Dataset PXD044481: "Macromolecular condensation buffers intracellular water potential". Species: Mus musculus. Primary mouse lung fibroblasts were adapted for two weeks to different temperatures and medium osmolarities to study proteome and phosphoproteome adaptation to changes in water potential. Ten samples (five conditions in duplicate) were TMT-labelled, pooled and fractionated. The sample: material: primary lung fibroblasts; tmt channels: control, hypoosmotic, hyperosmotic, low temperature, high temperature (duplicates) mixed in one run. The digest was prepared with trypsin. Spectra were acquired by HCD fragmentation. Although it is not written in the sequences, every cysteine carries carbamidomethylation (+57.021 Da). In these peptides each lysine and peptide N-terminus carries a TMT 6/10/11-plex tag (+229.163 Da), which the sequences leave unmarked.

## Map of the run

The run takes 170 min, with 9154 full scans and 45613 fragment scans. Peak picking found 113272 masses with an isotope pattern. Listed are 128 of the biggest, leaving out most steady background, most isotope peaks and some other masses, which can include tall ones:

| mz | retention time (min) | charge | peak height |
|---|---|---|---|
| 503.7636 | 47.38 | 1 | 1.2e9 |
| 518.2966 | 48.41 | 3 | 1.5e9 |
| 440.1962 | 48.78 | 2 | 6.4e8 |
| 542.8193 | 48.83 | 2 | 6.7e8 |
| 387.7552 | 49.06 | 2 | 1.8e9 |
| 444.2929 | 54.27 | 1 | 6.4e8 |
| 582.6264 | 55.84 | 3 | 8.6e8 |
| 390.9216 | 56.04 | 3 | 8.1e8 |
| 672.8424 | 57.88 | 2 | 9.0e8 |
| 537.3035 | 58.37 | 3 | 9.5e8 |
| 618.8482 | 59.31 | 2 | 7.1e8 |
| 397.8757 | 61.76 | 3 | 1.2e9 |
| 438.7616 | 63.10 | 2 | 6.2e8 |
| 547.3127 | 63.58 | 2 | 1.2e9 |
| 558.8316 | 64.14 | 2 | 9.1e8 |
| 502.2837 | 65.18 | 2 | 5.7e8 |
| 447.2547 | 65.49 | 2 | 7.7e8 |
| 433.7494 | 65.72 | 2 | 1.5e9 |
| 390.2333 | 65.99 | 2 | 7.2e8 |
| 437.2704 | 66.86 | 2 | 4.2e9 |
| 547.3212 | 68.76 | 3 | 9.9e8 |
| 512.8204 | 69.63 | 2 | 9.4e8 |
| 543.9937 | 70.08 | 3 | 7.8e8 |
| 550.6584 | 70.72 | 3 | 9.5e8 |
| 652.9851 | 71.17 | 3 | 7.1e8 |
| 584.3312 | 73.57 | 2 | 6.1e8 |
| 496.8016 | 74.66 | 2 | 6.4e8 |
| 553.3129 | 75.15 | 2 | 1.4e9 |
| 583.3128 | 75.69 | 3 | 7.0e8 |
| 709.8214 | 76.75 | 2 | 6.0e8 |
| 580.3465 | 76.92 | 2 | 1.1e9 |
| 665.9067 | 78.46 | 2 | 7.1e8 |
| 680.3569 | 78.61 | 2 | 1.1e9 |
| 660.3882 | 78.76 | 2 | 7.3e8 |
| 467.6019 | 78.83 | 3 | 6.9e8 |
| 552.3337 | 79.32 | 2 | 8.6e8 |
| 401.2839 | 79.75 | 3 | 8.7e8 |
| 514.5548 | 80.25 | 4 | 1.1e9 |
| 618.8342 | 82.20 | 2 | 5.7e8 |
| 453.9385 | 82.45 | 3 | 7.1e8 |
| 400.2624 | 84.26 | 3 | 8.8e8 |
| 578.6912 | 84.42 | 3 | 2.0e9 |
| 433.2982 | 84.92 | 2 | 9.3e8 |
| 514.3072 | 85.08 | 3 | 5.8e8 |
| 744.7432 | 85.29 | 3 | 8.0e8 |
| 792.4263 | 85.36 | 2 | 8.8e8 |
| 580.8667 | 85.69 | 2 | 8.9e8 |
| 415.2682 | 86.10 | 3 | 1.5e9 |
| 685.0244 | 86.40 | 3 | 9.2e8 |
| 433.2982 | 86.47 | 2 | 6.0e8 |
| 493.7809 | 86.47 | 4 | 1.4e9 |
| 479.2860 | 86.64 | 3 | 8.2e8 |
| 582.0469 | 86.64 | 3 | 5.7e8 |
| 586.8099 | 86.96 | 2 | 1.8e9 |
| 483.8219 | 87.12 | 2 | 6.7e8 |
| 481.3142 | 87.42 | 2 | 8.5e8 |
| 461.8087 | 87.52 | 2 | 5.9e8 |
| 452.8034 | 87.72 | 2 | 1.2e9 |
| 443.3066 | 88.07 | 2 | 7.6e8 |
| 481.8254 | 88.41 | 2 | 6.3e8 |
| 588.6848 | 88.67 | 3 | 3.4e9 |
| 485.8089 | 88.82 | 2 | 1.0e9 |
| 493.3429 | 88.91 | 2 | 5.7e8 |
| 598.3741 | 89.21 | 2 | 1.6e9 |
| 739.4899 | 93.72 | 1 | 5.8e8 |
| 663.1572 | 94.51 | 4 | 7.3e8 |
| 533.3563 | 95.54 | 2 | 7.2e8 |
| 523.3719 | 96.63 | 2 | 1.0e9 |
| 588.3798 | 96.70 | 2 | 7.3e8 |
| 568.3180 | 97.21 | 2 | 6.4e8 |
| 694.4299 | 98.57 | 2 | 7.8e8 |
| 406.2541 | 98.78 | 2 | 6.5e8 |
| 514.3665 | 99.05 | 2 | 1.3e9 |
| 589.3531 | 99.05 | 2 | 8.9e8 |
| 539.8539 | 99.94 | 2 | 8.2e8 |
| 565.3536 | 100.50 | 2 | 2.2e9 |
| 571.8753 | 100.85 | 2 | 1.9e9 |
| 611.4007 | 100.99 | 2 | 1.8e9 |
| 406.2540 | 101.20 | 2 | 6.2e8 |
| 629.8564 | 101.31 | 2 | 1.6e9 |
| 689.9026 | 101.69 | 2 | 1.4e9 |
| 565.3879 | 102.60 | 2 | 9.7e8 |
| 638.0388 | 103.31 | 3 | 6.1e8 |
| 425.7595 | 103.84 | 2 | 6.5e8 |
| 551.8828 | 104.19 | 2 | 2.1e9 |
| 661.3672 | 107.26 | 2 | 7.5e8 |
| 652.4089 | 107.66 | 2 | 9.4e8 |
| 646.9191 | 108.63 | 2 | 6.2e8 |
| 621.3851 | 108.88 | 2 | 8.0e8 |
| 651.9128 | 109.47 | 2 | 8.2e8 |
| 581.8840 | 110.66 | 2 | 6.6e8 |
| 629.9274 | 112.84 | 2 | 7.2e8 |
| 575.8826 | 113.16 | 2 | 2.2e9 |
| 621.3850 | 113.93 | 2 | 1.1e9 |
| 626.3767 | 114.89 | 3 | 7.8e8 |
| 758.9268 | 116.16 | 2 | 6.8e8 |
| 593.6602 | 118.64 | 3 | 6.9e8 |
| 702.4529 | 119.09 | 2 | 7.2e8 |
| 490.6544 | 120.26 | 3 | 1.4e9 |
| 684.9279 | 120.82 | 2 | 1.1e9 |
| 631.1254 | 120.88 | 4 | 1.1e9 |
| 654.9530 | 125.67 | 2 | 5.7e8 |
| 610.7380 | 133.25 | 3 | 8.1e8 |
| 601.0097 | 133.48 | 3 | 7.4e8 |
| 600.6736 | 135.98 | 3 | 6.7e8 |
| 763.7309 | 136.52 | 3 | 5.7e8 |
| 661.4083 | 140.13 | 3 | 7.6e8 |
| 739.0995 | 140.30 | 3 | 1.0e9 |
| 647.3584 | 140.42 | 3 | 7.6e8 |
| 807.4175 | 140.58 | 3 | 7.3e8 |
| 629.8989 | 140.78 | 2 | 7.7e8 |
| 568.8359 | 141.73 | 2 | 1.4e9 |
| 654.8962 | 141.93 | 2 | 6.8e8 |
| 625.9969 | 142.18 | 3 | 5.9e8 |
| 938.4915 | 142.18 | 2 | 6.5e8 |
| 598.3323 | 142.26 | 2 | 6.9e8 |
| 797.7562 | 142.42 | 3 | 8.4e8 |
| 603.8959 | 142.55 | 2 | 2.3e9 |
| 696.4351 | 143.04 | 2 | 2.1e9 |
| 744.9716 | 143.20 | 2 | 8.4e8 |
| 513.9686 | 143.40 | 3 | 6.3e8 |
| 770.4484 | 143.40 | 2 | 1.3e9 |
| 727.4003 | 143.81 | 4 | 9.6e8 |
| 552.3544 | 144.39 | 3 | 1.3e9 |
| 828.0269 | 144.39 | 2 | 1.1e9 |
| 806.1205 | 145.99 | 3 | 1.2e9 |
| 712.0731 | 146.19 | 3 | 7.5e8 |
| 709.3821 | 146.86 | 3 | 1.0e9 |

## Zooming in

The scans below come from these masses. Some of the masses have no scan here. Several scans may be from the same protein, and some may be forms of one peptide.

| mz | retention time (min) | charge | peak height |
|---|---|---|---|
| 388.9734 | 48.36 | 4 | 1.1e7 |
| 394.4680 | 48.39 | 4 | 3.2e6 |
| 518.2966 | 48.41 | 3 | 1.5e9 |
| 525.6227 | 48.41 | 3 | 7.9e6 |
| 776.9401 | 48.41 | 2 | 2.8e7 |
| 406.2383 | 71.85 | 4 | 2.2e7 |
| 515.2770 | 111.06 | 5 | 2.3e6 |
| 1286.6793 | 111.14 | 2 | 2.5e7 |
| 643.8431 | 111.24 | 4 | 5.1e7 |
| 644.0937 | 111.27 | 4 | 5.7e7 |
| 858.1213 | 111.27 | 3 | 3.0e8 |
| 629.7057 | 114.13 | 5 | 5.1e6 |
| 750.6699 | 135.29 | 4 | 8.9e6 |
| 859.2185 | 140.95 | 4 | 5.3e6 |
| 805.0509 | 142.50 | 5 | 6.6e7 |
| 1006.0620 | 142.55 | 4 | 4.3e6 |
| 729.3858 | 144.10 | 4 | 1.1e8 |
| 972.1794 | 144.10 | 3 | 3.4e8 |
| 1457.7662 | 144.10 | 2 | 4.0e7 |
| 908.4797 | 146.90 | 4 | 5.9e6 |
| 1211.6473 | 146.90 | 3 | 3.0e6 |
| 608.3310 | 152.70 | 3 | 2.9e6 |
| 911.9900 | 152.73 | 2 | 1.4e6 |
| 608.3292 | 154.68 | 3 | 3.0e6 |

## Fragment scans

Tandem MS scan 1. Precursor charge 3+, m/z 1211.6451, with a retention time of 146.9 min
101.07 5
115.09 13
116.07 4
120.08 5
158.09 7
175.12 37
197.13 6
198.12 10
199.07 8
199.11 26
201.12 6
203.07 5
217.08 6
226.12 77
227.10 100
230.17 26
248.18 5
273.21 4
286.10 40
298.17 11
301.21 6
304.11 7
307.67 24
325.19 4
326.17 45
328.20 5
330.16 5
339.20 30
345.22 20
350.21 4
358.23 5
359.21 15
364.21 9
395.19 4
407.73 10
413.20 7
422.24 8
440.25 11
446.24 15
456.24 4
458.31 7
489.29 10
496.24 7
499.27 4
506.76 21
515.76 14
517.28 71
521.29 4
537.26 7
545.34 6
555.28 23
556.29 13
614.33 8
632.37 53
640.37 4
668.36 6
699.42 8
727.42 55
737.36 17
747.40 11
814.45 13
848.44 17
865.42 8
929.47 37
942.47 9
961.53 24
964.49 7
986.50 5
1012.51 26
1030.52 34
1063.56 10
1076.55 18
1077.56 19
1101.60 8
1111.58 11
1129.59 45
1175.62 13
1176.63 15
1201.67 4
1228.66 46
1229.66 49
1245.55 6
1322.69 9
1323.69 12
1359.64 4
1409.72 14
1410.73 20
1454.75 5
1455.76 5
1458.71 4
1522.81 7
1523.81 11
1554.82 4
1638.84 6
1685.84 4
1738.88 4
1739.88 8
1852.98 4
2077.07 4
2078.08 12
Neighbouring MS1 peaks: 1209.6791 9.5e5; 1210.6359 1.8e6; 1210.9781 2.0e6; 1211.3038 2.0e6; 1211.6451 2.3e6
Candidates, best first: {"ESAPISDTVVPEVPQLTDLSFVDITDSSIGLR as its M+3 isotope": 0.99}
From: Fibronectin (Fn1, P11276)
Fragment annotation: PE internal 227.10; PQ internal 226.12; b(3) 517.28; b(5) 727.42; y(6) 632.37; b(10) iso1 1229.66; b(10) 1228.66; b(9) 1129.59; VPE internal 326.17; SDT-H2O internal 286.10; b(7) 929.47; y(1) 175.12; b(8) 1030.52; PQL internal 339.20; tag ion 230.17; PE-CO internal 199.11; b(8)-H2O 1012.51; y(9) 961.53; PQLTD internal 555.28; y(3) 345.22; y(13) iso1 1410.73; y(10) iso1 1077.56; y(10) 1076.55; y(8) 848.44; b(2) 446.24; y(11) iso1 1176.63; b(1) 359.21; y(13) 1409.72; y(11) 1175.62; b(6) 814.45; y(12) iso1 1323.69; y(19) iso1 2078.08; PQLT internal 440.25; PIS internal 298.17; y(14) iso1 1523.81; b(9)-H2O 1111.58; y(7) 747.40; PQ-CO internal 198.12; a(3) 489.29; y(12) 1322.69; DT-H2O internal 199.07; a(9) 1101.60; a(5) 699.42; b(4) 614.33; y(16) iso1 1739.88; PISD internal 413.20; y(1)-NH3 158.09; y(14) 1522.81; y(4) 458.31; SDT internal 304.11; DT internal 217.08; y(5) 545.34; VP internal 197.13; IS internal 201.12; PQLTDL internal 668.36; imm. F 120.08; b(12) iso1 1455.76; imm. Q 101.07; LTD internal 330.16; y(3)-NH3 328.20; SD internal 203.07; b(12) 1454.75; VPQ internal 325.19; y(16) 1738.88; y(19) 2077.07; b(3)-H2O 499.27

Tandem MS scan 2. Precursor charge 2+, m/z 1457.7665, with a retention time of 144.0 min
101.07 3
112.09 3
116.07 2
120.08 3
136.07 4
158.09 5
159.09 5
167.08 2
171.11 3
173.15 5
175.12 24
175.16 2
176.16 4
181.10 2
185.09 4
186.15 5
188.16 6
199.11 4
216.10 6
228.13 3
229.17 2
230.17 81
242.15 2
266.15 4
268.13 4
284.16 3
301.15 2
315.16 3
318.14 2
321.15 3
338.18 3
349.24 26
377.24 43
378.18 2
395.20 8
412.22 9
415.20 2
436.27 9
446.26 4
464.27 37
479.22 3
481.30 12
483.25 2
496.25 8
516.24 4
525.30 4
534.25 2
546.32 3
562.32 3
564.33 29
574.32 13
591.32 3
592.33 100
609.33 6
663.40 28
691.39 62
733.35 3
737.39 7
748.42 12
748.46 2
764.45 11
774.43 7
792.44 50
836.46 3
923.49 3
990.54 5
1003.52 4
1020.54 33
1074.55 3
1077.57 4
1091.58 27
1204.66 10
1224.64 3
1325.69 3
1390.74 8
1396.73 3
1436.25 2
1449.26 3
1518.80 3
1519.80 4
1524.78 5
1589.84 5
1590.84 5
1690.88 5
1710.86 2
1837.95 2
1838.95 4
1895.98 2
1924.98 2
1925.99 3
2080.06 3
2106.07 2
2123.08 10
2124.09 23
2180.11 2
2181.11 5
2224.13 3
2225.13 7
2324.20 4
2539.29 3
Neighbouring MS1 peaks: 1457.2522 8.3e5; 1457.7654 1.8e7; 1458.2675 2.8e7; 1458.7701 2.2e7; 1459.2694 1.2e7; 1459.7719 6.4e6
Candidates, best first: {"FSQVTPTSFTAQWIAPSVQLTGYR": 0.99}
From: Fibronectin (Fn1, P11276)
Fragment annotation: b(3) 592.33; tag ion 230.17; b(4) 691.39; b(5) 792.44; b(1) 377.24; b(2) 464.27; y(9) 1020.54; a(3) 564.33; a(4) 663.40; y(10) 1091.58; a(1) 349.24; y(1) 175.12; y(19) iso1 2124.09; b(3)-H2O 574.32; a(5) 764.45; y(11) 1204.66; y(19) 2123.08; a(2) 436.27; PSVQ internal 412.22; y(12) 1390.74; y(4) 496.25; y(3) 395.20; b(5)-H2O 774.43; y(6) 737.39; y(20) iso1 2225.13; y(5) 609.33; SQ internal 216.10; b(7) 990.54; b(12) 1524.78; y(14) iso1 1590.84; y(15) 1690.88; y(14) 1589.84; y(1)-NH3 158.09; imm. W 159.09; imm. Y 136.07; b(8) 1077.57; b(2)-H2O 446.26; y(9)-NH3 1003.52; y(13) iso1 1519.80; PSVQL internal 525.30; y(16) iso1 1838.95; PSV-H2O internal 266.15; TP internal 199.11; PS internal 185.09; y(13) 1518.80; y(17) iso1 1925.99; imm. R-NH3 112.09; y(7) 836.46; y(4)-NH3 479.22; b(10) 1325.69; b(9) 1224.64; SQV internal 315.16; y(20) 2224.13; y(5)-H2O 591.32; PSV internal 284.16; imm. Q 101.07; QV internal 228.13; precursor-NH3++ 1449.26; TP-CO internal 171.11; y(10)-NH3 1074.55; y(2) 338.18; y(2)-NH3 321.15; b(11) 1396.73; imm. F 120.08; y(8) 923.49; PS-H2O internal 167.08; y(19)-NH3 2106.07; y(17) 1924.98; y(16) 1837.95; TAQ internal 301.15; TP-H2O internal 181.10; QL internal 242.15; y(3)-NH3 378.18; b(13) 1710.86; PTSFT internal 534.25

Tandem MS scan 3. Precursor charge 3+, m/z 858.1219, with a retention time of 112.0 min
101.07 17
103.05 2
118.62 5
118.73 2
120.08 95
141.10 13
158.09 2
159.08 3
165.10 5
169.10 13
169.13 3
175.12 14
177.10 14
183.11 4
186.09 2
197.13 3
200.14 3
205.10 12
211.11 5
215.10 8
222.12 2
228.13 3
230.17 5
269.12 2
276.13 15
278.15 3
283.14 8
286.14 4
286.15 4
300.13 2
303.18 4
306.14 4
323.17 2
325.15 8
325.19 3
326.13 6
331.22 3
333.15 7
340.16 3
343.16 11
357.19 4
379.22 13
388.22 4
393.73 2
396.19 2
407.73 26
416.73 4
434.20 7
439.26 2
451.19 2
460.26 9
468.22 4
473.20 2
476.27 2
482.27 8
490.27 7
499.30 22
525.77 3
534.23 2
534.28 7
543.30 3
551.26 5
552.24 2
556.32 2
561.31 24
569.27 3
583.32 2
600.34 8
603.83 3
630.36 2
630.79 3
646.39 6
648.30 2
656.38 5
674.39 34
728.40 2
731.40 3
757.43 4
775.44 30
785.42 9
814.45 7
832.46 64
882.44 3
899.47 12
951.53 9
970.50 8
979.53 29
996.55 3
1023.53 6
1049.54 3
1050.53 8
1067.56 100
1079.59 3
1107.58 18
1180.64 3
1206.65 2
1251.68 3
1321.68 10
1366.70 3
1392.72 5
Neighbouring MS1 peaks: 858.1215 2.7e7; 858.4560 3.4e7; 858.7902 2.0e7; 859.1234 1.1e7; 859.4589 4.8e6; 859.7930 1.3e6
Candidates, best first: {"TETITGFQVDAIPANGQTPVQR": 0.99}
From: Fibronectin (Fn1, P11276)
Fragment annotation: y(10) 1067.56; imm. F 120.08; b(6) 832.46; b(4) 674.39; b(5) 775.44; b(7) 979.53; b(3) 561.31; y(4) 499.30; b(8) 1107.58; imm. Q 101.07; FQ internal 276.13; y(1) 175.12; GF-CO internal 177.10; PA internal 169.10; PA-CO internal 141.10; y(8) 899.47; GF internal 205.10; QVD internal 343.16; b(10) 1321.68; y(7) 785.42; b(2) 460.26; a(7) 951.53; y(10)-NH3 1050.53; VD internal 215.10; y(9) 970.50; y(5) 600.34; PAN internal 283.14; y(4)-NH3 482.27; y(10)++ 534.28; b(6)-H2O 814.45; GFQ internal 333.15; TGFQ internal 434.20; a(4) 646.39; b(11) 1392.72; b(4)-H2O 656.38; tag ion 230.17; TGF internal 306.14; b(5)-H2O 757.43; y(2)-NH3 286.15; y(2) 303.18; PANGQ internal 468.22; VDA internal 286.14; y(11) 1180.64; PANG internal 340.16; QV internal 228.13; y(10)-H2O 1049.54; b(1) 331.22; TG internal 159.08; PVQ internal 325.19; PANGQT internal 569.27; QV-CO internal 200.14; PV-CO internal 169.13; y(12) 1251.68; y(13) 1366.70; b(3)-H2O 543.30; y(10)-NH3++ 525.77; y(8)-NH3 882.44; PV internal 197.13; a(8) 1079.59; y(6) 728.40; y(5)-NH3 583.32; b(9) 1206.65; NGQ internal 300.13; y(1)-NH3 158.09; AN internal 186.09

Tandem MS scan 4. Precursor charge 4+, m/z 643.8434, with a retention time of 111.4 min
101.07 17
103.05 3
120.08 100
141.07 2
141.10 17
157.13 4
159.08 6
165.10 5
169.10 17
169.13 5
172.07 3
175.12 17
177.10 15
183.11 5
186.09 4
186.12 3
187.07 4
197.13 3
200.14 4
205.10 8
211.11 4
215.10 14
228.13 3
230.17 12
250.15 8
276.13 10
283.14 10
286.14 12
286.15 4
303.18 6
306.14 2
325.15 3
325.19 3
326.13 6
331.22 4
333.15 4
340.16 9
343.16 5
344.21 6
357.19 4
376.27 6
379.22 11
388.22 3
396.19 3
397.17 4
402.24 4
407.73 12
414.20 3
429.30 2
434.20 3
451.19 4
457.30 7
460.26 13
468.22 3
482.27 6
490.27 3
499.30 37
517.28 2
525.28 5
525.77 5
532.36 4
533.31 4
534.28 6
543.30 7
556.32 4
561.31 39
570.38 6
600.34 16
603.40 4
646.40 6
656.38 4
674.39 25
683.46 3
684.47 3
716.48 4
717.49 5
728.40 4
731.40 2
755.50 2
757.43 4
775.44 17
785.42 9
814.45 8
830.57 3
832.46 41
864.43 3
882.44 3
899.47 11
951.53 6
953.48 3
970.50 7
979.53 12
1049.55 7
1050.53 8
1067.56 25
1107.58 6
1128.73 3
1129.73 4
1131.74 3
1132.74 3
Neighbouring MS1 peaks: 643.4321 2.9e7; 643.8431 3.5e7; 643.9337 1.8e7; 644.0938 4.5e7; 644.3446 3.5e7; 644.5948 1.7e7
Same neutral mass as scan 3, in a different charge state. Recurring here: scan 3's y(4), y(5), y(6), y(7), y(8), y(9), y(10) and y(10)++.
Candidates, best first: {"TETITGFQVDAIPANGQTPVQR": 0.99}
From: Fibronectin (Fn1, P11276)
Fragment annotation: imm. F 120.08; b(6) 832.46; b(3) 561.31; y(4) 499.30; b(4) 674.39; y(10) 1067.56; y(1) 175.12; b(5) 775.44; PA internal 169.10; PA-CO internal 141.10; imm. Q 101.07; y(5) 600.34; GF-CO internal 177.10; VD internal 215.10; b(2) 460.26; tag ion 230.17; VDA internal 286.14; b(7) 979.53; y(8) 899.47; PAN internal 283.14; FQ internal 276.13; y(7) 785.42; PANG internal 340.16; y(10)-NH3 1050.53; y(4)++ 250.15; GF internal 205.10; b(6)-H2O 814.45; y(10)-H2O 1049.55; b(3)-H2O 543.30; y(9) 970.50; a(4) 646.40; y(2) 303.18; y(4)-NH3 482.27; b(8) 1107.58; TG internal 159.08; a(7) 951.53; y(10)++ 534.28; y(10)-H2O++ 525.28; PV-CO internal 169.13; QVD internal 343.16; y(10)-NH3++ 525.77; DA internal 187.07; QV-CO internal 200.14; a(3) 533.31; y(3) 402.24; b(4)-H2O 656.38; y(6) 728.40; b(1) 331.22; AN internal 186.09; GFQ internal 333.15; y(2)-NH3 286.15; b(5)-H2O 757.43; y(8)-NH3 882.44; QV internal 228.13; PV internal 197.13; PANGQ internal 468.22; PVQ internal 325.19; y(9)-NH3 953.48; TGFQ internal 434.20; QVDA internal 414.20; NG internal 172.07; TGF internal 306.14; TG-H2O internal 141.07

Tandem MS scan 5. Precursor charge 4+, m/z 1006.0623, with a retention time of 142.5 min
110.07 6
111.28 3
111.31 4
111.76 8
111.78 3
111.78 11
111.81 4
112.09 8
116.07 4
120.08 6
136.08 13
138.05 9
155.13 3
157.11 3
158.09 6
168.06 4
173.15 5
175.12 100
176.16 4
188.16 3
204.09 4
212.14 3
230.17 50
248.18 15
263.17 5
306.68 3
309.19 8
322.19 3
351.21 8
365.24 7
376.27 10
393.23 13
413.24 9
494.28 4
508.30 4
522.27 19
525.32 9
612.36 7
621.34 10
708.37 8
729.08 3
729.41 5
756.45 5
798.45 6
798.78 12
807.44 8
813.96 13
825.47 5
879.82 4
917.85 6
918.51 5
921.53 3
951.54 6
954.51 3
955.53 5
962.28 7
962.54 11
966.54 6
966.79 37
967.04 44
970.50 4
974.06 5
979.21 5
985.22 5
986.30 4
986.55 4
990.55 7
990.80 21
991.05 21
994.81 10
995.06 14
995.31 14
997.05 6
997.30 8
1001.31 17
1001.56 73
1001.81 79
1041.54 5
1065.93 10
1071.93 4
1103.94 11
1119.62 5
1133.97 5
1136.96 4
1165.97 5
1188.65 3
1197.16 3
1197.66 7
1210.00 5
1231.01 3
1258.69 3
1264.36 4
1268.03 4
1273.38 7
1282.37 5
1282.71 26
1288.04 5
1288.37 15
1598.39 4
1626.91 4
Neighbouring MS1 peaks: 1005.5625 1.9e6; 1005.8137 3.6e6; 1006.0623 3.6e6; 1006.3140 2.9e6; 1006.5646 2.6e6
Candidates, best first: {"YEVSVYALKDTLTSRPAQGVITTLENVSPPRR as its M+2 isotope": 0.90, "YEVSVYALKDTLTSRPAQ[Deamidated]GVITTLENVSPPRR as its M+1 isotope": 0.05}
From: Fibronectin (Fn1, P11276)
Fragment annotation, assuming the first: y(1) 175.12; precursor-NH3++++ iso2 1001.81; precursor-NH3++++ iso1 1001.56; tag ion 230.17; b(31)+++ iso1 1282.71; b(2) 522.27; precursor-NH3++++ 1001.31; b(1) 393.23; b(10)++ 813.96; imm. Y 136.08; y(22)+++ iso1 798.78; b(13)-H2O++ 962.54; b(3) 621.34; y(7)++ 413.24; y(4) 525.32; b(5) 807.44; b(4) 708.37; imm. R-NH3 112.09; PPR internal 351.21; y(22)++ iso1 1197.66; y(5) 612.36; a(1) 365.24; y(22)+++ 798.45; y(1)-NH3 158.09; y(7) 825.47; b(31)+++ 1282.37; y(4)++ 263.17; b(9)++ 756.45; b(15)+++ iso1 729.41; b(7) 1041.54; b(20)+++ 879.82; b(6) 970.50; y(4)-NH3 508.30; b(10) 1626.91; a(2) 494.28; y(27)-NH3++ 1598.39; y(1)-H2O 157.11; y(22)++ 1197.16; y(8) 954.51; y(5)++ 306.68; b(15)+++ 729.08; y(22)-NH3++ 1188.65

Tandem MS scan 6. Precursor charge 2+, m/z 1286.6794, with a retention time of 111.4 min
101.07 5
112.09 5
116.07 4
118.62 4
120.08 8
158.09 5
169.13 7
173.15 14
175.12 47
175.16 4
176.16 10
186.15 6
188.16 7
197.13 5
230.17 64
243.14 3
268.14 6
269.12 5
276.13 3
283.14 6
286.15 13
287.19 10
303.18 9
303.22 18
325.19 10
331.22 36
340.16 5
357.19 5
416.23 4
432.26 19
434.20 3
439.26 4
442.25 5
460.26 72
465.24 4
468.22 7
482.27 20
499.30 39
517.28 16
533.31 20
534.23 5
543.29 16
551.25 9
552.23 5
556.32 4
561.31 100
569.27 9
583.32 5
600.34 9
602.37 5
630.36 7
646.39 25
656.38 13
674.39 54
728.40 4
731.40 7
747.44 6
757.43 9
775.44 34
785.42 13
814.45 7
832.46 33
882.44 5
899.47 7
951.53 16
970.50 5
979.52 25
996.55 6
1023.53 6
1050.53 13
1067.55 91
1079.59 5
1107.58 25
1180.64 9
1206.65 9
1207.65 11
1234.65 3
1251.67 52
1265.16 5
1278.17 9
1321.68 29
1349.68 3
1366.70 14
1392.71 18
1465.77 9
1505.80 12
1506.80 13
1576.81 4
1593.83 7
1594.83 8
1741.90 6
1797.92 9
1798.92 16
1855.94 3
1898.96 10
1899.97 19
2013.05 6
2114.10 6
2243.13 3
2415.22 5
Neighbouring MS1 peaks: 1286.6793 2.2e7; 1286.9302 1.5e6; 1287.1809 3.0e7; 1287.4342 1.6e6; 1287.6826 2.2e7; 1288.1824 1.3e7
Same neutral mass as scan 4, in a different charge state and at about the same time. The peaks in common include scan 4's y(2), y(4), y(5), y(6), y(7), y(8), y(9) and y(10).
Candidates, best first: {"TETITGFQVDAIPANGQTPVQR": 0.99}
From: Fibronectin (Fn1, P11276)
Fragment annotation: b(3) 561.31; y(10) 1067.55; b(2) 460.26; tag ion 230.17; b(4) 674.39; y(12) 1251.67; y(1) 175.12; y(4) 499.30; b(1) 331.22; b(5) 775.44; b(6) 832.46; b(10) 1321.68; b(7) 979.52; a(4) 646.39; b(8) 1107.58; a(3) 533.31; y(4)-NH3 482.27; y(18) iso1 1899.97; a(2) 432.26; b(11) 1392.71; a(1) 303.22; y(17) iso1 1798.92; a(7) 951.53; b(3)-H2O 543.29; y(13) 1366.70; b(4)-H2O 656.38; b(12) iso1 1506.80; y(7) 785.42; y(2)-NH3 286.15; y(10)-NH3 1050.53; b(12) 1505.80; b(9) iso1 1207.65; y(18) 1898.96; PVQ internal 325.19; y(11) 1180.64; y(2) 303.18; y(5) 600.34; PANGQT internal 569.27; b(9) 1206.65; y(14) 1465.77; y(17) 1797.92; b(5)-H2O 757.43; precursor-NH3++ 1278.17; y(15) iso1 1594.83; imm. F 120.08; PANGQ internal 468.22; b(6)-H2O 814.45; y(8) 899.47; PV-CO internal 169.13; y(15) 1593.83; PAN internal 283.14; a(5) 747.44; imm. R-NH3 112.09; y(5)-NH3 583.32; y(8)-NH3 882.44; y(1)-NH3 158.09; PV internal 197.13; imm. Q 101.07; PANG internal 340.16; y(9) 970.50; b(2)-H2O 442.25; a(8) 1079.59; y(15)-NH3 1576.81; y(6) 728.40; y(12)-NH3 1234.65; FQ internal 276.13; y(13)-NH3 1349.68; TGFQ internal 434.20

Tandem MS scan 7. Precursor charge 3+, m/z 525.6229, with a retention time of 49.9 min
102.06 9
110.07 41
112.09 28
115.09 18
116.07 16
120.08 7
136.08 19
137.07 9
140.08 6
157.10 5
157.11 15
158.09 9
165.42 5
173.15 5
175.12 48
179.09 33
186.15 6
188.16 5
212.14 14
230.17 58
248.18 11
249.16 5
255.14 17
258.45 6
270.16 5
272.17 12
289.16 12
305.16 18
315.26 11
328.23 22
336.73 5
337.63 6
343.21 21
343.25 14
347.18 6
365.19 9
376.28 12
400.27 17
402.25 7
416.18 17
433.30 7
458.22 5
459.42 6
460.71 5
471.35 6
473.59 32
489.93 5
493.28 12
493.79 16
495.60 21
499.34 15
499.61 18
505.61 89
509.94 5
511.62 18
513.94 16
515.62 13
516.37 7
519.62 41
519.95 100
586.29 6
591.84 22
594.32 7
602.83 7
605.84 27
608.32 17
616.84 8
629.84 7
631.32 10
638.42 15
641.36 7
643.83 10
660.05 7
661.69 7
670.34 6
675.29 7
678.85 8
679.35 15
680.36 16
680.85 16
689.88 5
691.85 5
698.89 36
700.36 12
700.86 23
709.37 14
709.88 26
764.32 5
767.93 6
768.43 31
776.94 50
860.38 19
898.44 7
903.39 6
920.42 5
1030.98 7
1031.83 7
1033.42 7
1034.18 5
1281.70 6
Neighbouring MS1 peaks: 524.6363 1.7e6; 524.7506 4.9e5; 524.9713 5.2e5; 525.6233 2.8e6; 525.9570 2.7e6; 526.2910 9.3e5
Candidates, best first: {"LGVRPSQGGEAPR + a sodium ion in place of a proton (+21.982 Da) (site open)": 0.90}
From: Fibronectin (Fn1, P11276)
Fragment annotation: precursor-NH3+++ 519.95; tag ion 230.17; y(1) 175.12; precursor-H2O+++ 519.62; imm. R-NH3 112.09; b(4)++ 328.23; y(3) 343.21; b(10)-NH3++ 608.32; b(2) 400.27; y(2)-NH3 255.14; y(1)-H2O 157.11; b(4)-NH3 638.42; b(3) 499.34; b(1) 343.25; y(2) 272.17; a(1) 315.26; b(11)-NH3++ 643.83; y(1)-NH3 158.09; b(10)++ 616.84; a(3) 471.35; y(9)-NH3 903.39; y(9)++ 460.71; y(9) 920.42

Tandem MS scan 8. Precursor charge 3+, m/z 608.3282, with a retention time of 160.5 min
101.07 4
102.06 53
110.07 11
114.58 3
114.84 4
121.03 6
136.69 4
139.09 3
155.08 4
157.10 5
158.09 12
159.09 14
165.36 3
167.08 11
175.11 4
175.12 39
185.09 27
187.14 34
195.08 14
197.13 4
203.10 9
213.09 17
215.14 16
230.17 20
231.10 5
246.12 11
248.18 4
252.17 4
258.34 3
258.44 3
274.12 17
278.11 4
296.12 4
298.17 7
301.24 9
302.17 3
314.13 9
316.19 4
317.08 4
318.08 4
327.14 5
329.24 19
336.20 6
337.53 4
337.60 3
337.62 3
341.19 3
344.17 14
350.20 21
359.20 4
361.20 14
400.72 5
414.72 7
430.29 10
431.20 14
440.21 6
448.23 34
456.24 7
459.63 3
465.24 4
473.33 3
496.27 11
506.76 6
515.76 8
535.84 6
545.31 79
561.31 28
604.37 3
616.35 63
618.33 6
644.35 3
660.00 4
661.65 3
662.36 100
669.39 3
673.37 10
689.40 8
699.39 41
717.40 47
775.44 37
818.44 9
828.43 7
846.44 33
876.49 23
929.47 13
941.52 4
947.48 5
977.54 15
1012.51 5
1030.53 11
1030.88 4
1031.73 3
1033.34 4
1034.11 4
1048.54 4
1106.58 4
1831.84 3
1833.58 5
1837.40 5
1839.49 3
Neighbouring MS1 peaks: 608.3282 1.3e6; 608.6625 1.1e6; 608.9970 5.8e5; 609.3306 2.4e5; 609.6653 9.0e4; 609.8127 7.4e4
Candidates, best first: {"VTDATETTITISWR": 0.99}
From: Fibronectin (Fn1, P11276)
Fragment annotation: y(5) 662.36; b(3) 545.31; b(4) 616.35; imm. E 102.06; b(5) 717.40; b(5)-H2O 699.39; y(1) 175.12; y(6) 775.44; TI-CO internal 187.14; y(3) 448.23; b(6) 846.44; y(4) 561.31; TT-H2O internal 185.09; y(7) 876.49; tag ion 230.17; b(1) 329.24; TE-H2O internal 213.09; SW internal 274.12; TI internal 215.14; y(8) 977.54; y(2) 361.20; y(3)-NH3 431.20; y(2)-NH3 344.17; imm. W 159.09; b(7)-H2O 929.47; y(1)-NH3 158.09; SW-CO internal 246.12; b(8)-H2O 1030.53; b(2) 430.29; a(6) 818.44; TT internal 203.10; a(1) 301.24; a(5) 689.40; TTI-H2O internal 298.17; b(6)-H2O 828.43; b(7) 947.48; TE internal 231.10; b(8) 1048.54; TT-CO internal 175.11; TTI internal 316.19; TI-H2O internal 197.13; y(9) 1106.58; y(5)-H2O 644.35; TIS internal 302.17

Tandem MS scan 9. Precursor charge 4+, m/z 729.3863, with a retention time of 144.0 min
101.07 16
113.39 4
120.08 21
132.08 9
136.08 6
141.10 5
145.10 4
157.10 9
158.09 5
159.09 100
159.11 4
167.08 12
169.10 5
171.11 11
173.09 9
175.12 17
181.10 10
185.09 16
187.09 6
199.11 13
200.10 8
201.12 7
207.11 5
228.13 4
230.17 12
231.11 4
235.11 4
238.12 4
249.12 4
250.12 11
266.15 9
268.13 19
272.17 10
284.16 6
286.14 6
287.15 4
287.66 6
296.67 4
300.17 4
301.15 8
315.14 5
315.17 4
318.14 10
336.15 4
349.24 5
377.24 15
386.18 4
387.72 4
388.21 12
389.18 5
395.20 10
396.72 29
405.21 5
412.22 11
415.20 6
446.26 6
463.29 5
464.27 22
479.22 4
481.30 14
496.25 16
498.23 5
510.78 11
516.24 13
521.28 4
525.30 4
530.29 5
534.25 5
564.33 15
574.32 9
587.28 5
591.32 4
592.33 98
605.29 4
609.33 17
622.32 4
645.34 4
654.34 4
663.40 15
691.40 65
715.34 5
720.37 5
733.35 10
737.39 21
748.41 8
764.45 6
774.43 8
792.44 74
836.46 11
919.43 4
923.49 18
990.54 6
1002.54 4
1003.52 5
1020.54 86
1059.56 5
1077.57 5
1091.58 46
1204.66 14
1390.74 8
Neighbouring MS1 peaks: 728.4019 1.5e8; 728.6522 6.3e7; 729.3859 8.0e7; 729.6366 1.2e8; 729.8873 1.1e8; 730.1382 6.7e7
The same neutral mass as scan 2, in a different charge state and at about the same time. Recurring here: that scan's y(5), y(6), y(7), y(8), y(9), y(10), y(11) and y(12).
Candidates, best first: {"FSQVTPTSFTAQWIAPSVQLTGYR": 0.99}
From: Fibronectin (Fn1, P11276)
Fragment annotation: imm. W 159.09; b(3) 592.33; y(9) 1020.54; b(5) 792.44; b(4) 691.40; y(10) 1091.58; b(2) 464.27; imm. F 120.08; y(6) 737.39; PTS-H2O internal 268.13; y(8) 923.49; y(1) 175.12; y(5) 609.33; y(4) 496.25; PS internal 185.09; imm. Q 101.07; a(3) 564.33; b(1) 377.24; a(4) 663.40; y(11) 1204.66; TP internal 199.11; tag ion 230.17; PS-H2O internal 167.08; PSVQ internal 412.22; TP-CO internal 171.11; y(7) 836.46; y(9)++ 510.78; y(3) 395.20; WI-CO internal 272.17; TSF-H2O internal 318.14; TP-H2O internal 181.10; PS-CO internal 157.10; PSV-H2O internal 266.15; b(3)-H2O 574.32; TA internal 173.09; AQ internal 200.10; b(5)-H2O 774.43; y(12) 1390.74; TAQ internal 301.15; VT internal 201.12; imm. Y 136.08; b(7) 990.54; PTS internal 286.14; b(2)-H2O 446.26; a(5) 764.45; PSV internal 284.16; PTSFT internal 534.25; AP-CO internal 141.10; QW internal 315.14; a(1) 349.24; y(1)-NH3 158.09; SF-CO internal 207.11; AP internal 169.10; y(9)-NH3 1003.52; b(8) 1077.57; y(6)-NH3 720.37; b(8)-H2O 1059.56; WI internal 300.17; QV internal 228.13; y(4)-NH3 479.22; TA-CO internal 145.10; QW-CO internal 287.15; y(9)-H2O 1002.54; FT internal 249.12; TSF internal 336.15; y(5)-H2O 591.32; PTSFTA internal 605.29; PSVQL internal 525.30; FT-H2O internal 231.11; SQV internal 315.17; SF internal 235.11; AQW internal 386.18

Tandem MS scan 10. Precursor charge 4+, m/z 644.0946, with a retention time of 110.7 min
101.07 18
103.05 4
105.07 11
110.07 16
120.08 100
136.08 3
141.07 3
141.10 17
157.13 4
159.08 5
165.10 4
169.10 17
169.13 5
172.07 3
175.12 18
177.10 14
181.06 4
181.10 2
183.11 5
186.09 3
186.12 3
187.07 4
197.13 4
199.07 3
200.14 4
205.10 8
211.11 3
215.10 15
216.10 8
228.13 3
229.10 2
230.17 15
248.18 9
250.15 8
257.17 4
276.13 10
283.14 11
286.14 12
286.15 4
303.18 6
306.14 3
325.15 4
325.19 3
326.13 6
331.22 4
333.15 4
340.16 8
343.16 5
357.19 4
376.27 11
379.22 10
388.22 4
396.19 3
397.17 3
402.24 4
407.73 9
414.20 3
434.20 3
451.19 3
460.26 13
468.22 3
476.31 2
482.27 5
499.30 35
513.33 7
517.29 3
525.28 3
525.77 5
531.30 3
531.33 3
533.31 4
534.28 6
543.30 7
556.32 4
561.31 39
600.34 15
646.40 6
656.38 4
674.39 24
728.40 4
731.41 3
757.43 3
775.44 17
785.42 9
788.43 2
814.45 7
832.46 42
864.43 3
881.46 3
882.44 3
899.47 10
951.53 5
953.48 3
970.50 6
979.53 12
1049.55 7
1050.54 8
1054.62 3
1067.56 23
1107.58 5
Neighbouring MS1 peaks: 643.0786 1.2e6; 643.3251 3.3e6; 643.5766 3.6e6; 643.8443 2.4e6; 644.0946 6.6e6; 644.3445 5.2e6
Candidates, best first: {"TETITGFQVDAIPANGQTPVQR as its M+1 isotope": 0.99}
From: Fibronectin (Fn1, P11276)
Fragment annotation: imm. F 120.08; b(6) 832.46; b(3) 561.31; y(4) 499.30; b(4) 674.39; y(10) 1067.56; imm. Q 101.07; y(1) 175.12; PA-CO internal 141.10; b(5) 775.44; PA internal 169.10; tag ion 230.17; VD internal 215.10; y(5) 600.34; GF-CO internal 177.10; b(2) 460.26; VDA internal 286.14; b(7) 979.53; PAN internal 283.14; y(8) 899.47; FQ internal 276.13; y(7) 785.42; y(4)++ 250.15; y(10)-NH3 1050.54; GF internal 205.10; PANG internal 340.16; b(3)-H2O 543.30; y(10)-H2O 1049.55; b(6)-H2O 814.45; y(2) 303.18; a(4) 646.40; y(9) 970.50; y(10)++ 534.28; y(4)-NH3 482.27; b(8) 1107.58; QVD internal 343.16; y(10)-NH3++ 525.77; TG internal 159.08; a(7) 951.53; PV-CO internal 169.13; y(3) 402.24; DA internal 187.07; QV-CO internal 200.14; y(6) 728.40; GFQ internal 333.15; PV internal 197.13; a(3) 533.31; b(4)-H2O 656.38; y(2)-NH3 286.15; b(1) 331.22; PVQ internal 325.19; QV internal 228.13; y(8)-NH3 882.44; PANGQ internal 468.22; AN internal 186.09; TGFQ internal 434.20; b(5)-H2O 757.43; y(10)-H2O++ 525.28; QVDA internal 414.20; y(9)-NH3 953.48; TGF internal 306.14; TG-H2O internal 141.07; NG internal 172.07; y(8)-H2O 881.46

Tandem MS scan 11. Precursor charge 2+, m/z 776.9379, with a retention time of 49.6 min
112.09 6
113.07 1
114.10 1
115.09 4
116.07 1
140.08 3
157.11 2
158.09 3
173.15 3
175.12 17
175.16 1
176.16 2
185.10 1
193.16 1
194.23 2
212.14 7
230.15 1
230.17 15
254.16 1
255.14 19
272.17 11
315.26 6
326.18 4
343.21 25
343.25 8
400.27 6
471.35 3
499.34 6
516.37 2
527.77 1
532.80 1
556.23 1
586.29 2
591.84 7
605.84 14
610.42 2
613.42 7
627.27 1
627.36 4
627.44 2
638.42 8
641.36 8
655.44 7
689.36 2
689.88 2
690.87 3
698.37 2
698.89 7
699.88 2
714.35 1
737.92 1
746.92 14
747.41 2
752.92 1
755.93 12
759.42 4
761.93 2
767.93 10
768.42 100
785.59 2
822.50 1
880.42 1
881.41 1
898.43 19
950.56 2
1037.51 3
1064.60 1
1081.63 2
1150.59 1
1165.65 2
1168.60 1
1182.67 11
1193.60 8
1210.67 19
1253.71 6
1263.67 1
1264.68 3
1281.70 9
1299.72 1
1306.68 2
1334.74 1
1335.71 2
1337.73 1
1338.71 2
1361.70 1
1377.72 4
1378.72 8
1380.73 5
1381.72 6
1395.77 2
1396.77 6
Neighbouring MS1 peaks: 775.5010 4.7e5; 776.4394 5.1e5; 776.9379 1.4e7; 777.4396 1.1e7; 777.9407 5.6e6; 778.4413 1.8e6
Against scan 7, this peptide measures about 21.99 Da lighter. Recurring here: scan 7's b(1), b(2), b(3), y(1), y(2) and y(3). Moved by the same mass, divided by the ion's charge: scan 7's b(10)++ to 605.84, y(9) to 898.43.
Candidates, best first: {"LGVRPSQGGEAPR": 0.99}
From: Fibronectin (Fn1, P11276)
Fragment annotation: precursor-NH3++ 768.42; y(3) 343.21; b(10) 1210.67; y(9) 898.43; y(2)-NH3 255.14; y(1) 175.12; tag ion 230.17; b(10)++ 605.84; a(10) 1182.67; y(2) 272.17; precursor-H2O++ 767.93; b(11) 1281.70; y(12)-NH3 1193.60; b(11)++ 641.36; b(4)-NH3 638.42; b(1) 343.25; b(4) 655.44; a(11) 1253.71; a(1) 315.26; b(2) 400.27; imm. R-NH3 112.09; b(3) 499.34; y(3)-NH3 326.18; a(3) 471.35; y(1)-NH3 158.09; b(11)-NH3 1264.68; y(10)-NH3 1037.51; b(12)++ 689.88; b(9) 1081.63; y(6) 586.29; y(1)-H2O 157.11; a(4) 627.44; b(7)-NH3 950.56; y(10)++ 527.77; y(7) 714.35; b(9)-NH3 1064.60; PSQGGE internal 556.23; y(9)-NH3 881.41; b(6)-NH3 822.50; y(2)-H2O 254.16; b(9)-NH3++ 532.80; y(9)-H2O 880.42

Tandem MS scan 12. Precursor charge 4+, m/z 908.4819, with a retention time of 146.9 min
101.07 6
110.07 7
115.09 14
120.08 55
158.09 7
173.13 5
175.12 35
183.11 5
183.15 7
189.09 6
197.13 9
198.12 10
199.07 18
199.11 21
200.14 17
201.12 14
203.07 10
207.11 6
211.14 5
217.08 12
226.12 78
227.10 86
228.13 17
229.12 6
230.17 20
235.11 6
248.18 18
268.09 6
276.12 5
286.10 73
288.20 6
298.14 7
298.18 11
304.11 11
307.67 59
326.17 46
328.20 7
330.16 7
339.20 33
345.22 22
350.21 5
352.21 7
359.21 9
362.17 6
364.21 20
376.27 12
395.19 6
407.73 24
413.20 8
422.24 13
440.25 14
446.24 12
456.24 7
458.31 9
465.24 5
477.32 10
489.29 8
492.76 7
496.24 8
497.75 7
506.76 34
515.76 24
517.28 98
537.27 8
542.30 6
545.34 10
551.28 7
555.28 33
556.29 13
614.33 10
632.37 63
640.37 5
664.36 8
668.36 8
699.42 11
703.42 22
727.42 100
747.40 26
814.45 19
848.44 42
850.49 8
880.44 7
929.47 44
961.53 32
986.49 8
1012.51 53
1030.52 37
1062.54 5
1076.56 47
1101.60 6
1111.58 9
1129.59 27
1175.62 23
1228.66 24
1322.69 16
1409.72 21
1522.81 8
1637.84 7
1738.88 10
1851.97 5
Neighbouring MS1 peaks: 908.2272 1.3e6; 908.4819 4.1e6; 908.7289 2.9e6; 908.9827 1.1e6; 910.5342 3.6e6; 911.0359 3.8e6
Candidates, best first: {"ESAPISDTVVPEVPQLTDLSFVDITDSSIGLR as its M+1 isotope": 0.99}
From: Fibronectin (Fn1, P11276)
Fragment annotation: b(5) 727.42; b(3) 517.28; PE internal 227.10; PQ internal 226.12; SDT-H2O internal 286.10; y(6) 632.37; imm. F 120.08; b(8)-H2O 1012.51; y(10) 1076.56; VPE internal 326.17; b(7) 929.47; y(8) 848.44; b(8) 1030.52; y(1) 175.12; PQL internal 339.20; PQLTD internal 555.28; y(9) 961.53; b(9) 1129.59; y(7) 747.40; b(10) 1228.66; y(11) 1175.62; y(3) 345.22; PE-CO internal 199.11; y(13) 1409.72; tag ion 230.17; b(6) 814.45; DT-H2O internal 199.07; y(12) 1322.69; IS internal 201.12; PQLT internal 440.25; b(2) 446.24; DT internal 217.08; PIS internal 298.18; SDT internal 304.11; a(5) 699.42; y(16) 1738.88; y(5) 545.34; SD internal 203.07; PQ-CO internal 198.12; b(4) 614.33; y(4) 458.31; VP internal 197.13; b(1) 359.21; b(9)-H2O 1111.58; a(3) 489.29; y(14) 1522.81; PISD internal 413.20; PEVPQL internal 664.36; PQLTDL internal 668.36; y(1)-NH3 158.09; PI-CO internal 183.15; y(15) 1637.84; LTD internal 330.16; PEVPQ internal 551.28; y(3)-NH3 328.20; a(9) 1101.60; SF internal 235.11; imm. Q 101.07; SF-CO internal 207.11; EV internal 229.12; y(2) 288.20; FVD internal 362.17; DT-CO internal 189.09; IS-CO internal 173.13; IS-H2O internal 183.11; PI internal 211.14; y(17) 1851.97

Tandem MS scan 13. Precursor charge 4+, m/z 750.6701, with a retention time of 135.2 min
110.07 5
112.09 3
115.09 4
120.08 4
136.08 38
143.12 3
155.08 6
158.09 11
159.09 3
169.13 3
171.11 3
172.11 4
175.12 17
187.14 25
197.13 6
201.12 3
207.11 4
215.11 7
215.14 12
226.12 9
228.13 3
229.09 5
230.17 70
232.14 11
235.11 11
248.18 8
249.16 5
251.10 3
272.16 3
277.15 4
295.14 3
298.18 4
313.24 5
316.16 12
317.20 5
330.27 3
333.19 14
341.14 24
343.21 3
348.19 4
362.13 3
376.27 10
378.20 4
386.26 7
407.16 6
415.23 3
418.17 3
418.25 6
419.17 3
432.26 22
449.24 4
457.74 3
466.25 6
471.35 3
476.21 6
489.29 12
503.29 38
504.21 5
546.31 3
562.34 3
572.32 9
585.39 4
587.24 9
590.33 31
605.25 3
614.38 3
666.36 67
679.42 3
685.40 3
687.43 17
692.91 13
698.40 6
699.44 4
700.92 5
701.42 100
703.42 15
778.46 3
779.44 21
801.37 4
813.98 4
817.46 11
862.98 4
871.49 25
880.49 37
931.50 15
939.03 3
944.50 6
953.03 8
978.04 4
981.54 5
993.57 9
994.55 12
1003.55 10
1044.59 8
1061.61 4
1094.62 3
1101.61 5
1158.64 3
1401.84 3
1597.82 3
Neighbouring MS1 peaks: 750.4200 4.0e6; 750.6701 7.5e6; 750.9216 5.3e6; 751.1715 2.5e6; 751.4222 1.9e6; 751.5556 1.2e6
Candidates, best first: {"STATINNIKPGADYTITLYAVTGR as its M+1 isotope": 0.99}
From: Fibronectin (Fn1, P11276)
Fragment annotation: b(9)++ 701.42; tag ion 230.17; y(6) 666.36; imm. Y 136.08; y(5) 503.29; y(8) 880.49; b(4) 590.33; TI-CO internal 187.14; b(13)++ 871.49; PGAD internal 341.14; y(4) 432.26; y(7) 779.44; y(1) 175.12; b(5) 703.42; b(7) 931.50; y(3) 333.19; b(9)-NH3++ 692.91; b(3) 489.29; TI internal 215.14; b(15)-H2O++ 994.55; y(3)-NH3 316.16; y(2) 232.14; b(6) 817.46; YA internal 235.11; y(1)-NH3 158.09; b(15)++ 1003.55; PGA internal 226.12; b(4)-H2O 572.32; y(9) 993.57; b(14)++ 953.03; b(8) 1044.59; y(2)-NH3 215.11; TI-H2O internal 197.13; b(2) 418.25; PG internal 155.08; GADY internal 407.16; b(14)-NH3++ 944.50; b(17)-H2O++ 1101.61; b(1) 317.20; PGADY internal 504.21; NN internal 229.09; LY-CO internal 249.16; YA-CO internal 207.11; b(12)++ 813.98; NNIK internal 699.44; LY internal 277.15; b(13)-NH3++ 862.98; y(16)++ 978.04; LYA internal 348.19; NIK internal 585.39; YTI internal 378.20; TLYA internal 449.24; b(18)-NH3++ 1158.64; imm. R-NH3 112.09; y(10) 1094.62; PGADYT internal 605.25; b(5)-H2O 685.40; b(9) 1401.84; y(15) 1597.82; AV-CO internal 143.12; VT internal 201.12; b(11)++ 778.46; y(4)-NH3 415.23; a(4) 562.34; AV internal 171.11; AVT internal 272.16; IN internal 228.13; IK internal 471.35

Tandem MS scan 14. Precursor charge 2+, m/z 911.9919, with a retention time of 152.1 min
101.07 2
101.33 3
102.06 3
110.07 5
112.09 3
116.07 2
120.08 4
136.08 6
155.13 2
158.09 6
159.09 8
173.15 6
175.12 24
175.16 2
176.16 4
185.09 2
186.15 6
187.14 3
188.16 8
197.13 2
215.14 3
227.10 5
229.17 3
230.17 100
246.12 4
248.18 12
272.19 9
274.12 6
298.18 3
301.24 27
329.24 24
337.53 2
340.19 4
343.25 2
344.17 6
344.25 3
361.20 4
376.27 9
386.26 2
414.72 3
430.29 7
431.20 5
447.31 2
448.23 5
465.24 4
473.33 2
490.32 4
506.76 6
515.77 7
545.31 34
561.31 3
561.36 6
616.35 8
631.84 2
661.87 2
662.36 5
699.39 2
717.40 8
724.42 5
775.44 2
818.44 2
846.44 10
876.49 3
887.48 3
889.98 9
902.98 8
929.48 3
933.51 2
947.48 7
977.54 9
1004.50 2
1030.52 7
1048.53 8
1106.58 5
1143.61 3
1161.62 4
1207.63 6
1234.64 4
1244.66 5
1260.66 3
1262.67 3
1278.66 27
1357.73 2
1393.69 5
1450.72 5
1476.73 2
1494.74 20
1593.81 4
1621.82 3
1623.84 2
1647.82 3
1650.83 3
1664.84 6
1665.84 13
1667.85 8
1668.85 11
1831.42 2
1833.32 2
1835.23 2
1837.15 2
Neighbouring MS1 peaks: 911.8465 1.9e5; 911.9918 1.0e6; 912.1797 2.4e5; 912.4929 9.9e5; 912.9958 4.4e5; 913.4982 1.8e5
The same neutral mass as scan 8, at another charge, but 8 min earlier. The peaks in common include scan 8's y(2), y(3), y(4), y(5), y(6), y(7), y(8) and y(9).
Candidates, best first: {"VTDATETTITISWR": 0.99}
From: Fibronectin (Fn1, P11276)
Fragment annotation: tag ion 230.17; b(3) 545.31; y(11) 1278.66; a(1) 301.24; y(1) 175.12; b(1) 329.24; y(13) 1494.74; b(6) 846.44; y(8) 977.54; b(4) 616.35; imm. W 159.09; precursor-H2O++ 902.98; b(5) 717.40; b(8) 1048.53; b(7) 947.48; b(2) 430.29; b(8)-H2O 1030.52; y(2)-NH3 344.17; y(10) 1207.63; SW internal 274.12; y(1)-NH3 158.09; y(12) 1393.69; y(9) 1106.58; y(3)-NH3 431.20; y(3) 448.23; y(5) 662.36; b(10)-H2O 1244.66; y(2) 361.20; SW-CO internal 246.12; b(9) 1161.62; b(9)-H2O 1143.61; b(10) 1262.67; b(7)-H2O 929.48; imm. E 102.06; y(11)-H2O 1260.66; TI-CO internal 187.14; y(4) 561.31; y(7) 876.49; TI internal 215.14; imm. R-NH3 112.09; y(6) 775.44; y(13)-H2O 1476.73; a(6) 818.44; b(5)-H2O 699.39; b(11)-H2O 1357.73; TI-H2O internal 197.13

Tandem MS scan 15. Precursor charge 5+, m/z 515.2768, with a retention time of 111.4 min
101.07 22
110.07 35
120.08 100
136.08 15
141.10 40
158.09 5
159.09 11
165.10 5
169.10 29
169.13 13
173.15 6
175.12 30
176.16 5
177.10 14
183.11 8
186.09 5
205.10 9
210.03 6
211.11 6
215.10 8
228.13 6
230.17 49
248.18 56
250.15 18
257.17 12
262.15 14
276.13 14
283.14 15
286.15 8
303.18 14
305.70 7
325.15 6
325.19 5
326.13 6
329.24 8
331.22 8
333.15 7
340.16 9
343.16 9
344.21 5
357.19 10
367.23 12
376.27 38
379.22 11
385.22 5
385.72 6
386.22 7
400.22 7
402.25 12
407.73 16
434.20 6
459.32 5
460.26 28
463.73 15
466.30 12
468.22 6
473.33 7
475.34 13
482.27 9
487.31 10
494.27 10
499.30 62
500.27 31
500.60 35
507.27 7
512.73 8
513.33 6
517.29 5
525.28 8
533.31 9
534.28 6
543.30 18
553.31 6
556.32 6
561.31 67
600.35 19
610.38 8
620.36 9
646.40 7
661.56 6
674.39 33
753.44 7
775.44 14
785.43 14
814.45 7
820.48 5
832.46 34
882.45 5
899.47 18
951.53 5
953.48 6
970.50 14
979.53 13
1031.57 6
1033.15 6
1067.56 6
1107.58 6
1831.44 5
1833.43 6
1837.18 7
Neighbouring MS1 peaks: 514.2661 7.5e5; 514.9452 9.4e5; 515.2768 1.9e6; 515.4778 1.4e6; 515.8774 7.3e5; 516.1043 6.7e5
The same neutral mass as scan 4, at another charge and at about the same time. Recurring here: scan 4's y(4), y(4)++, y(5), y(7), y(8), y(9), y(10) and y(10)++.
Candidates, best first: {"TETITGFQVDAIPANGQTPVQR": 0.99}
From: Fibronectin (Fn1, P11276)
Fragment annotation: imm. F 120.08; b(3) 561.31; y(4) 499.30; tag ion 230.17; PA-CO internal 141.10; b(6) 832.46; b(4) 674.39; y(1) 175.12; PA internal 169.10; b(2) 460.26; imm. Q 101.07; y(5) 600.35; y(8) 899.47; b(3)-H2O 543.30; y(4)++ 250.15; PAN internal 283.14; y(9) 970.50; b(5) 775.44; FQ internal 276.13; GF-CO internal 177.10; y(2) 303.18; y(7) 785.43; b(7) 979.53; y(3) 402.25; GF internal 205.10; PANG internal 340.16; QVD internal 343.16; a(3) 533.31; y(4)-NH3 482.27; b(1) 331.22; y(10)-H2O++ 525.28; y(2)-NH3 286.15; VD internal 215.10; GFQ internal 333.15; a(4) 646.40; b(6)-H2O 814.45; y(10)++ 534.28; b(8) 1107.58; y(9)-NH3 953.48; TGFQ internal 434.20; y(10) 1067.56; PANGQ internal 468.22; QV internal 228.13; y(1)-NH3 158.09; AN internal 186.09; y(8)-NH3 882.45; y(3)-NH3 385.22; a(7) 951.53; PVQ internal 325.19

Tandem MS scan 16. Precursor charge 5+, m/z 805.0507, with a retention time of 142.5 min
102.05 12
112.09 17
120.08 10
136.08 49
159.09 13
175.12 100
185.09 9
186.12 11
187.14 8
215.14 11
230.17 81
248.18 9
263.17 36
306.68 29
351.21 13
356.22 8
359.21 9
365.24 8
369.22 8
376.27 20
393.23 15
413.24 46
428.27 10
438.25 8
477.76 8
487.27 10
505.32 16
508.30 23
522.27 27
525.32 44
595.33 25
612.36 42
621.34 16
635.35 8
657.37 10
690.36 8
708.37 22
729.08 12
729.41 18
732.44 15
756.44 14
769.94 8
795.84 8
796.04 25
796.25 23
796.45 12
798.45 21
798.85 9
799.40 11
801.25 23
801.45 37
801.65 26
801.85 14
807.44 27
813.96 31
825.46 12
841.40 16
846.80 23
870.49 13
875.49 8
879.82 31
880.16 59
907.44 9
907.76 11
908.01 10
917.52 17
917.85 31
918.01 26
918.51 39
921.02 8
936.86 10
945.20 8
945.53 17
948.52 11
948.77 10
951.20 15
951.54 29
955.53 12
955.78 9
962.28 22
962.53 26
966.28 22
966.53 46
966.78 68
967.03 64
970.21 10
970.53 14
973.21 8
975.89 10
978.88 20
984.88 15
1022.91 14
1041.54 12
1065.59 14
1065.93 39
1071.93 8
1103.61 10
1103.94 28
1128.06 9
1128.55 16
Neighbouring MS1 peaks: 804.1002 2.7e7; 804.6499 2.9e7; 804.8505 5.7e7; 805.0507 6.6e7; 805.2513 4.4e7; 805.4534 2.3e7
Candidates, best first: {"YEVSVYALKDTLTSRPAQGVITTLENVSPPRR as its M+2 isotope": 0.95}
From: Fibronectin (Fn1, P11276)
Fragment annotation: y(1) 175.12; tag ion 230.17; b(20)+++ iso1 880.16; imm. Y 136.08; y(7)++ 413.24; y(4) 525.32; y(5) 612.36; b(25)+++ iso1 1065.93; y(17)++ iso1 918.51; precursor-NH3^5 iso1 801.45; y(4)++ 263.17; b(10)++ 813.96; b(20)+++ 879.82; b(21)+++ iso1 917.85; y(5)++ 306.68; b(22)+++ iso1 951.54; b(26)+++ iso1 1103.94; b(5) 807.44; b(2) 522.27; y(17)++ 918.01; precursor-NH3^5 iso2 801.65; y(5)-NH3 595.33; y(4)-NH3 508.30; b(19)+++ 846.80; precursor-NH3^5 801.25; b(4) 708.37; y(22)+++ 798.45; b(15)+++ iso1 729.41; imm. R-NH3 112.09; b(21)+++ 917.52; b(3) 621.34; b(22)+++ 951.20; b(23)+++ 984.88; b(1) 393.23; precursor-NH3^5 iso3 801.85; b(9)++ 756.44; b(25)+++ 1065.59; PPR internal 351.21; y(7) 825.46; b(15)+++ 729.08; imm. E 102.05; b(7) 1041.54; TL internal 215.14; y(3) 428.27; b(26)+++ 1103.61; SP internal 185.09; b(4)-H2O 690.36; TL-CO internal 187.14; a(1) 365.24; y(14)++ 769.94; b(12)++ 921.02; y(6)++ 356.22; y(8)++ 477.76; y(11)++ 635.35; SPPR internal 438.25

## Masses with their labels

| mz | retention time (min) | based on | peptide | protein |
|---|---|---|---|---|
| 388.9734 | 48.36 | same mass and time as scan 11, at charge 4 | LGVRPSQGGEAPR | Fn1 |
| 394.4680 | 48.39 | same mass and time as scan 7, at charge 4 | LGVRPSQGGEAPR plus a sodium ion in place of a proton (+21.982 Da), site not determined | Fn1 |
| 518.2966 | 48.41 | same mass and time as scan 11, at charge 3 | LGVRPSQGGEAPR | Fn1 |
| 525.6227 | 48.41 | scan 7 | LGVRPSQGGEAPR, carrying a sodium ion in place of a proton (+21.982 Da) at an undetermined site | Fn1 |
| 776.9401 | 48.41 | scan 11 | LGVRPSQGGEAPR | Fn1 |
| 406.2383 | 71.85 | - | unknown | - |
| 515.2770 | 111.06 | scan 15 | TETITGFQVDAIPANGQTPVQR | Fn1 |
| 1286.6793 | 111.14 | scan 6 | TETITGFQVDAIPANGQTPVQR | Fn1 |
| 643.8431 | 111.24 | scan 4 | TETITGFQVDAIPANGQTPVQR | Fn1 |
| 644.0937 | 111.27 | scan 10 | TETITGFQVDAIPANGQTPVQR as its M+1 isotope | Fn1 |
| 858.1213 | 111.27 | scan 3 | TETITGFQVDAIPANGQTPVQR | Fn1 |
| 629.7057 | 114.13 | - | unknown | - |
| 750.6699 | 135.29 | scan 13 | STATINNIKPGADYTITLYAVTGR as its M+1 isotope | Fn1 |
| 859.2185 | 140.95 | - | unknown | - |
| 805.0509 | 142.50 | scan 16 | YEVSVYALKDTLTSRPAQGVITTLENVSPPRR as its M+2 isotope | Fn1 |
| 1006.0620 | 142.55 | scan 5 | YEVSVYALKDTLTSRPAQGVITTLENVSPPRR as its M+2 isotope | Fn1 |
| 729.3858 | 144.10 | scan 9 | FSQVTPTSFTAQWIAPSVQLTGYR | Fn1 |
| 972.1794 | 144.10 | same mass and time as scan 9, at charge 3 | FSQVTPTSFTAQWIAPSVQLTGYR | Fn1 |
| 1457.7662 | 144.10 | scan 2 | FSQVTPTSFTAQWIAPSVQLTGYR | Fn1 |
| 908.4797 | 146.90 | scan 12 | ESAPISDTVVPEVPQLTDLSFVDITDSSIGLR as its M+1 isotope | Fn1 |
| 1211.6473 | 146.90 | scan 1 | ESAPISDTVVPEVPQLTDLSFVDITDSSIGLR as its M+3 isotope | Fn1 |
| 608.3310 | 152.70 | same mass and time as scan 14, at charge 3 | VTDATETTITISWR | Fn1 |
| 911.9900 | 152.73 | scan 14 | VTDATETTITISWR | Fn1 |
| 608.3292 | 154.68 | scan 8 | VTDATETTITISWR | Fn1 |

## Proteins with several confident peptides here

- Scans 1, 2, 3, 4, 5, 6, 7, 8, 9, 10, 11, 12, 13, 14, 15 and 16: 7 peptides of Fibronectin (Fn1, P11276). These scans cover residues 1116-1128, 1254-1285, 1591-1614, 1820-1843, 1878-1909, 1912-1925 and 1928-1949 of its 2477 residues.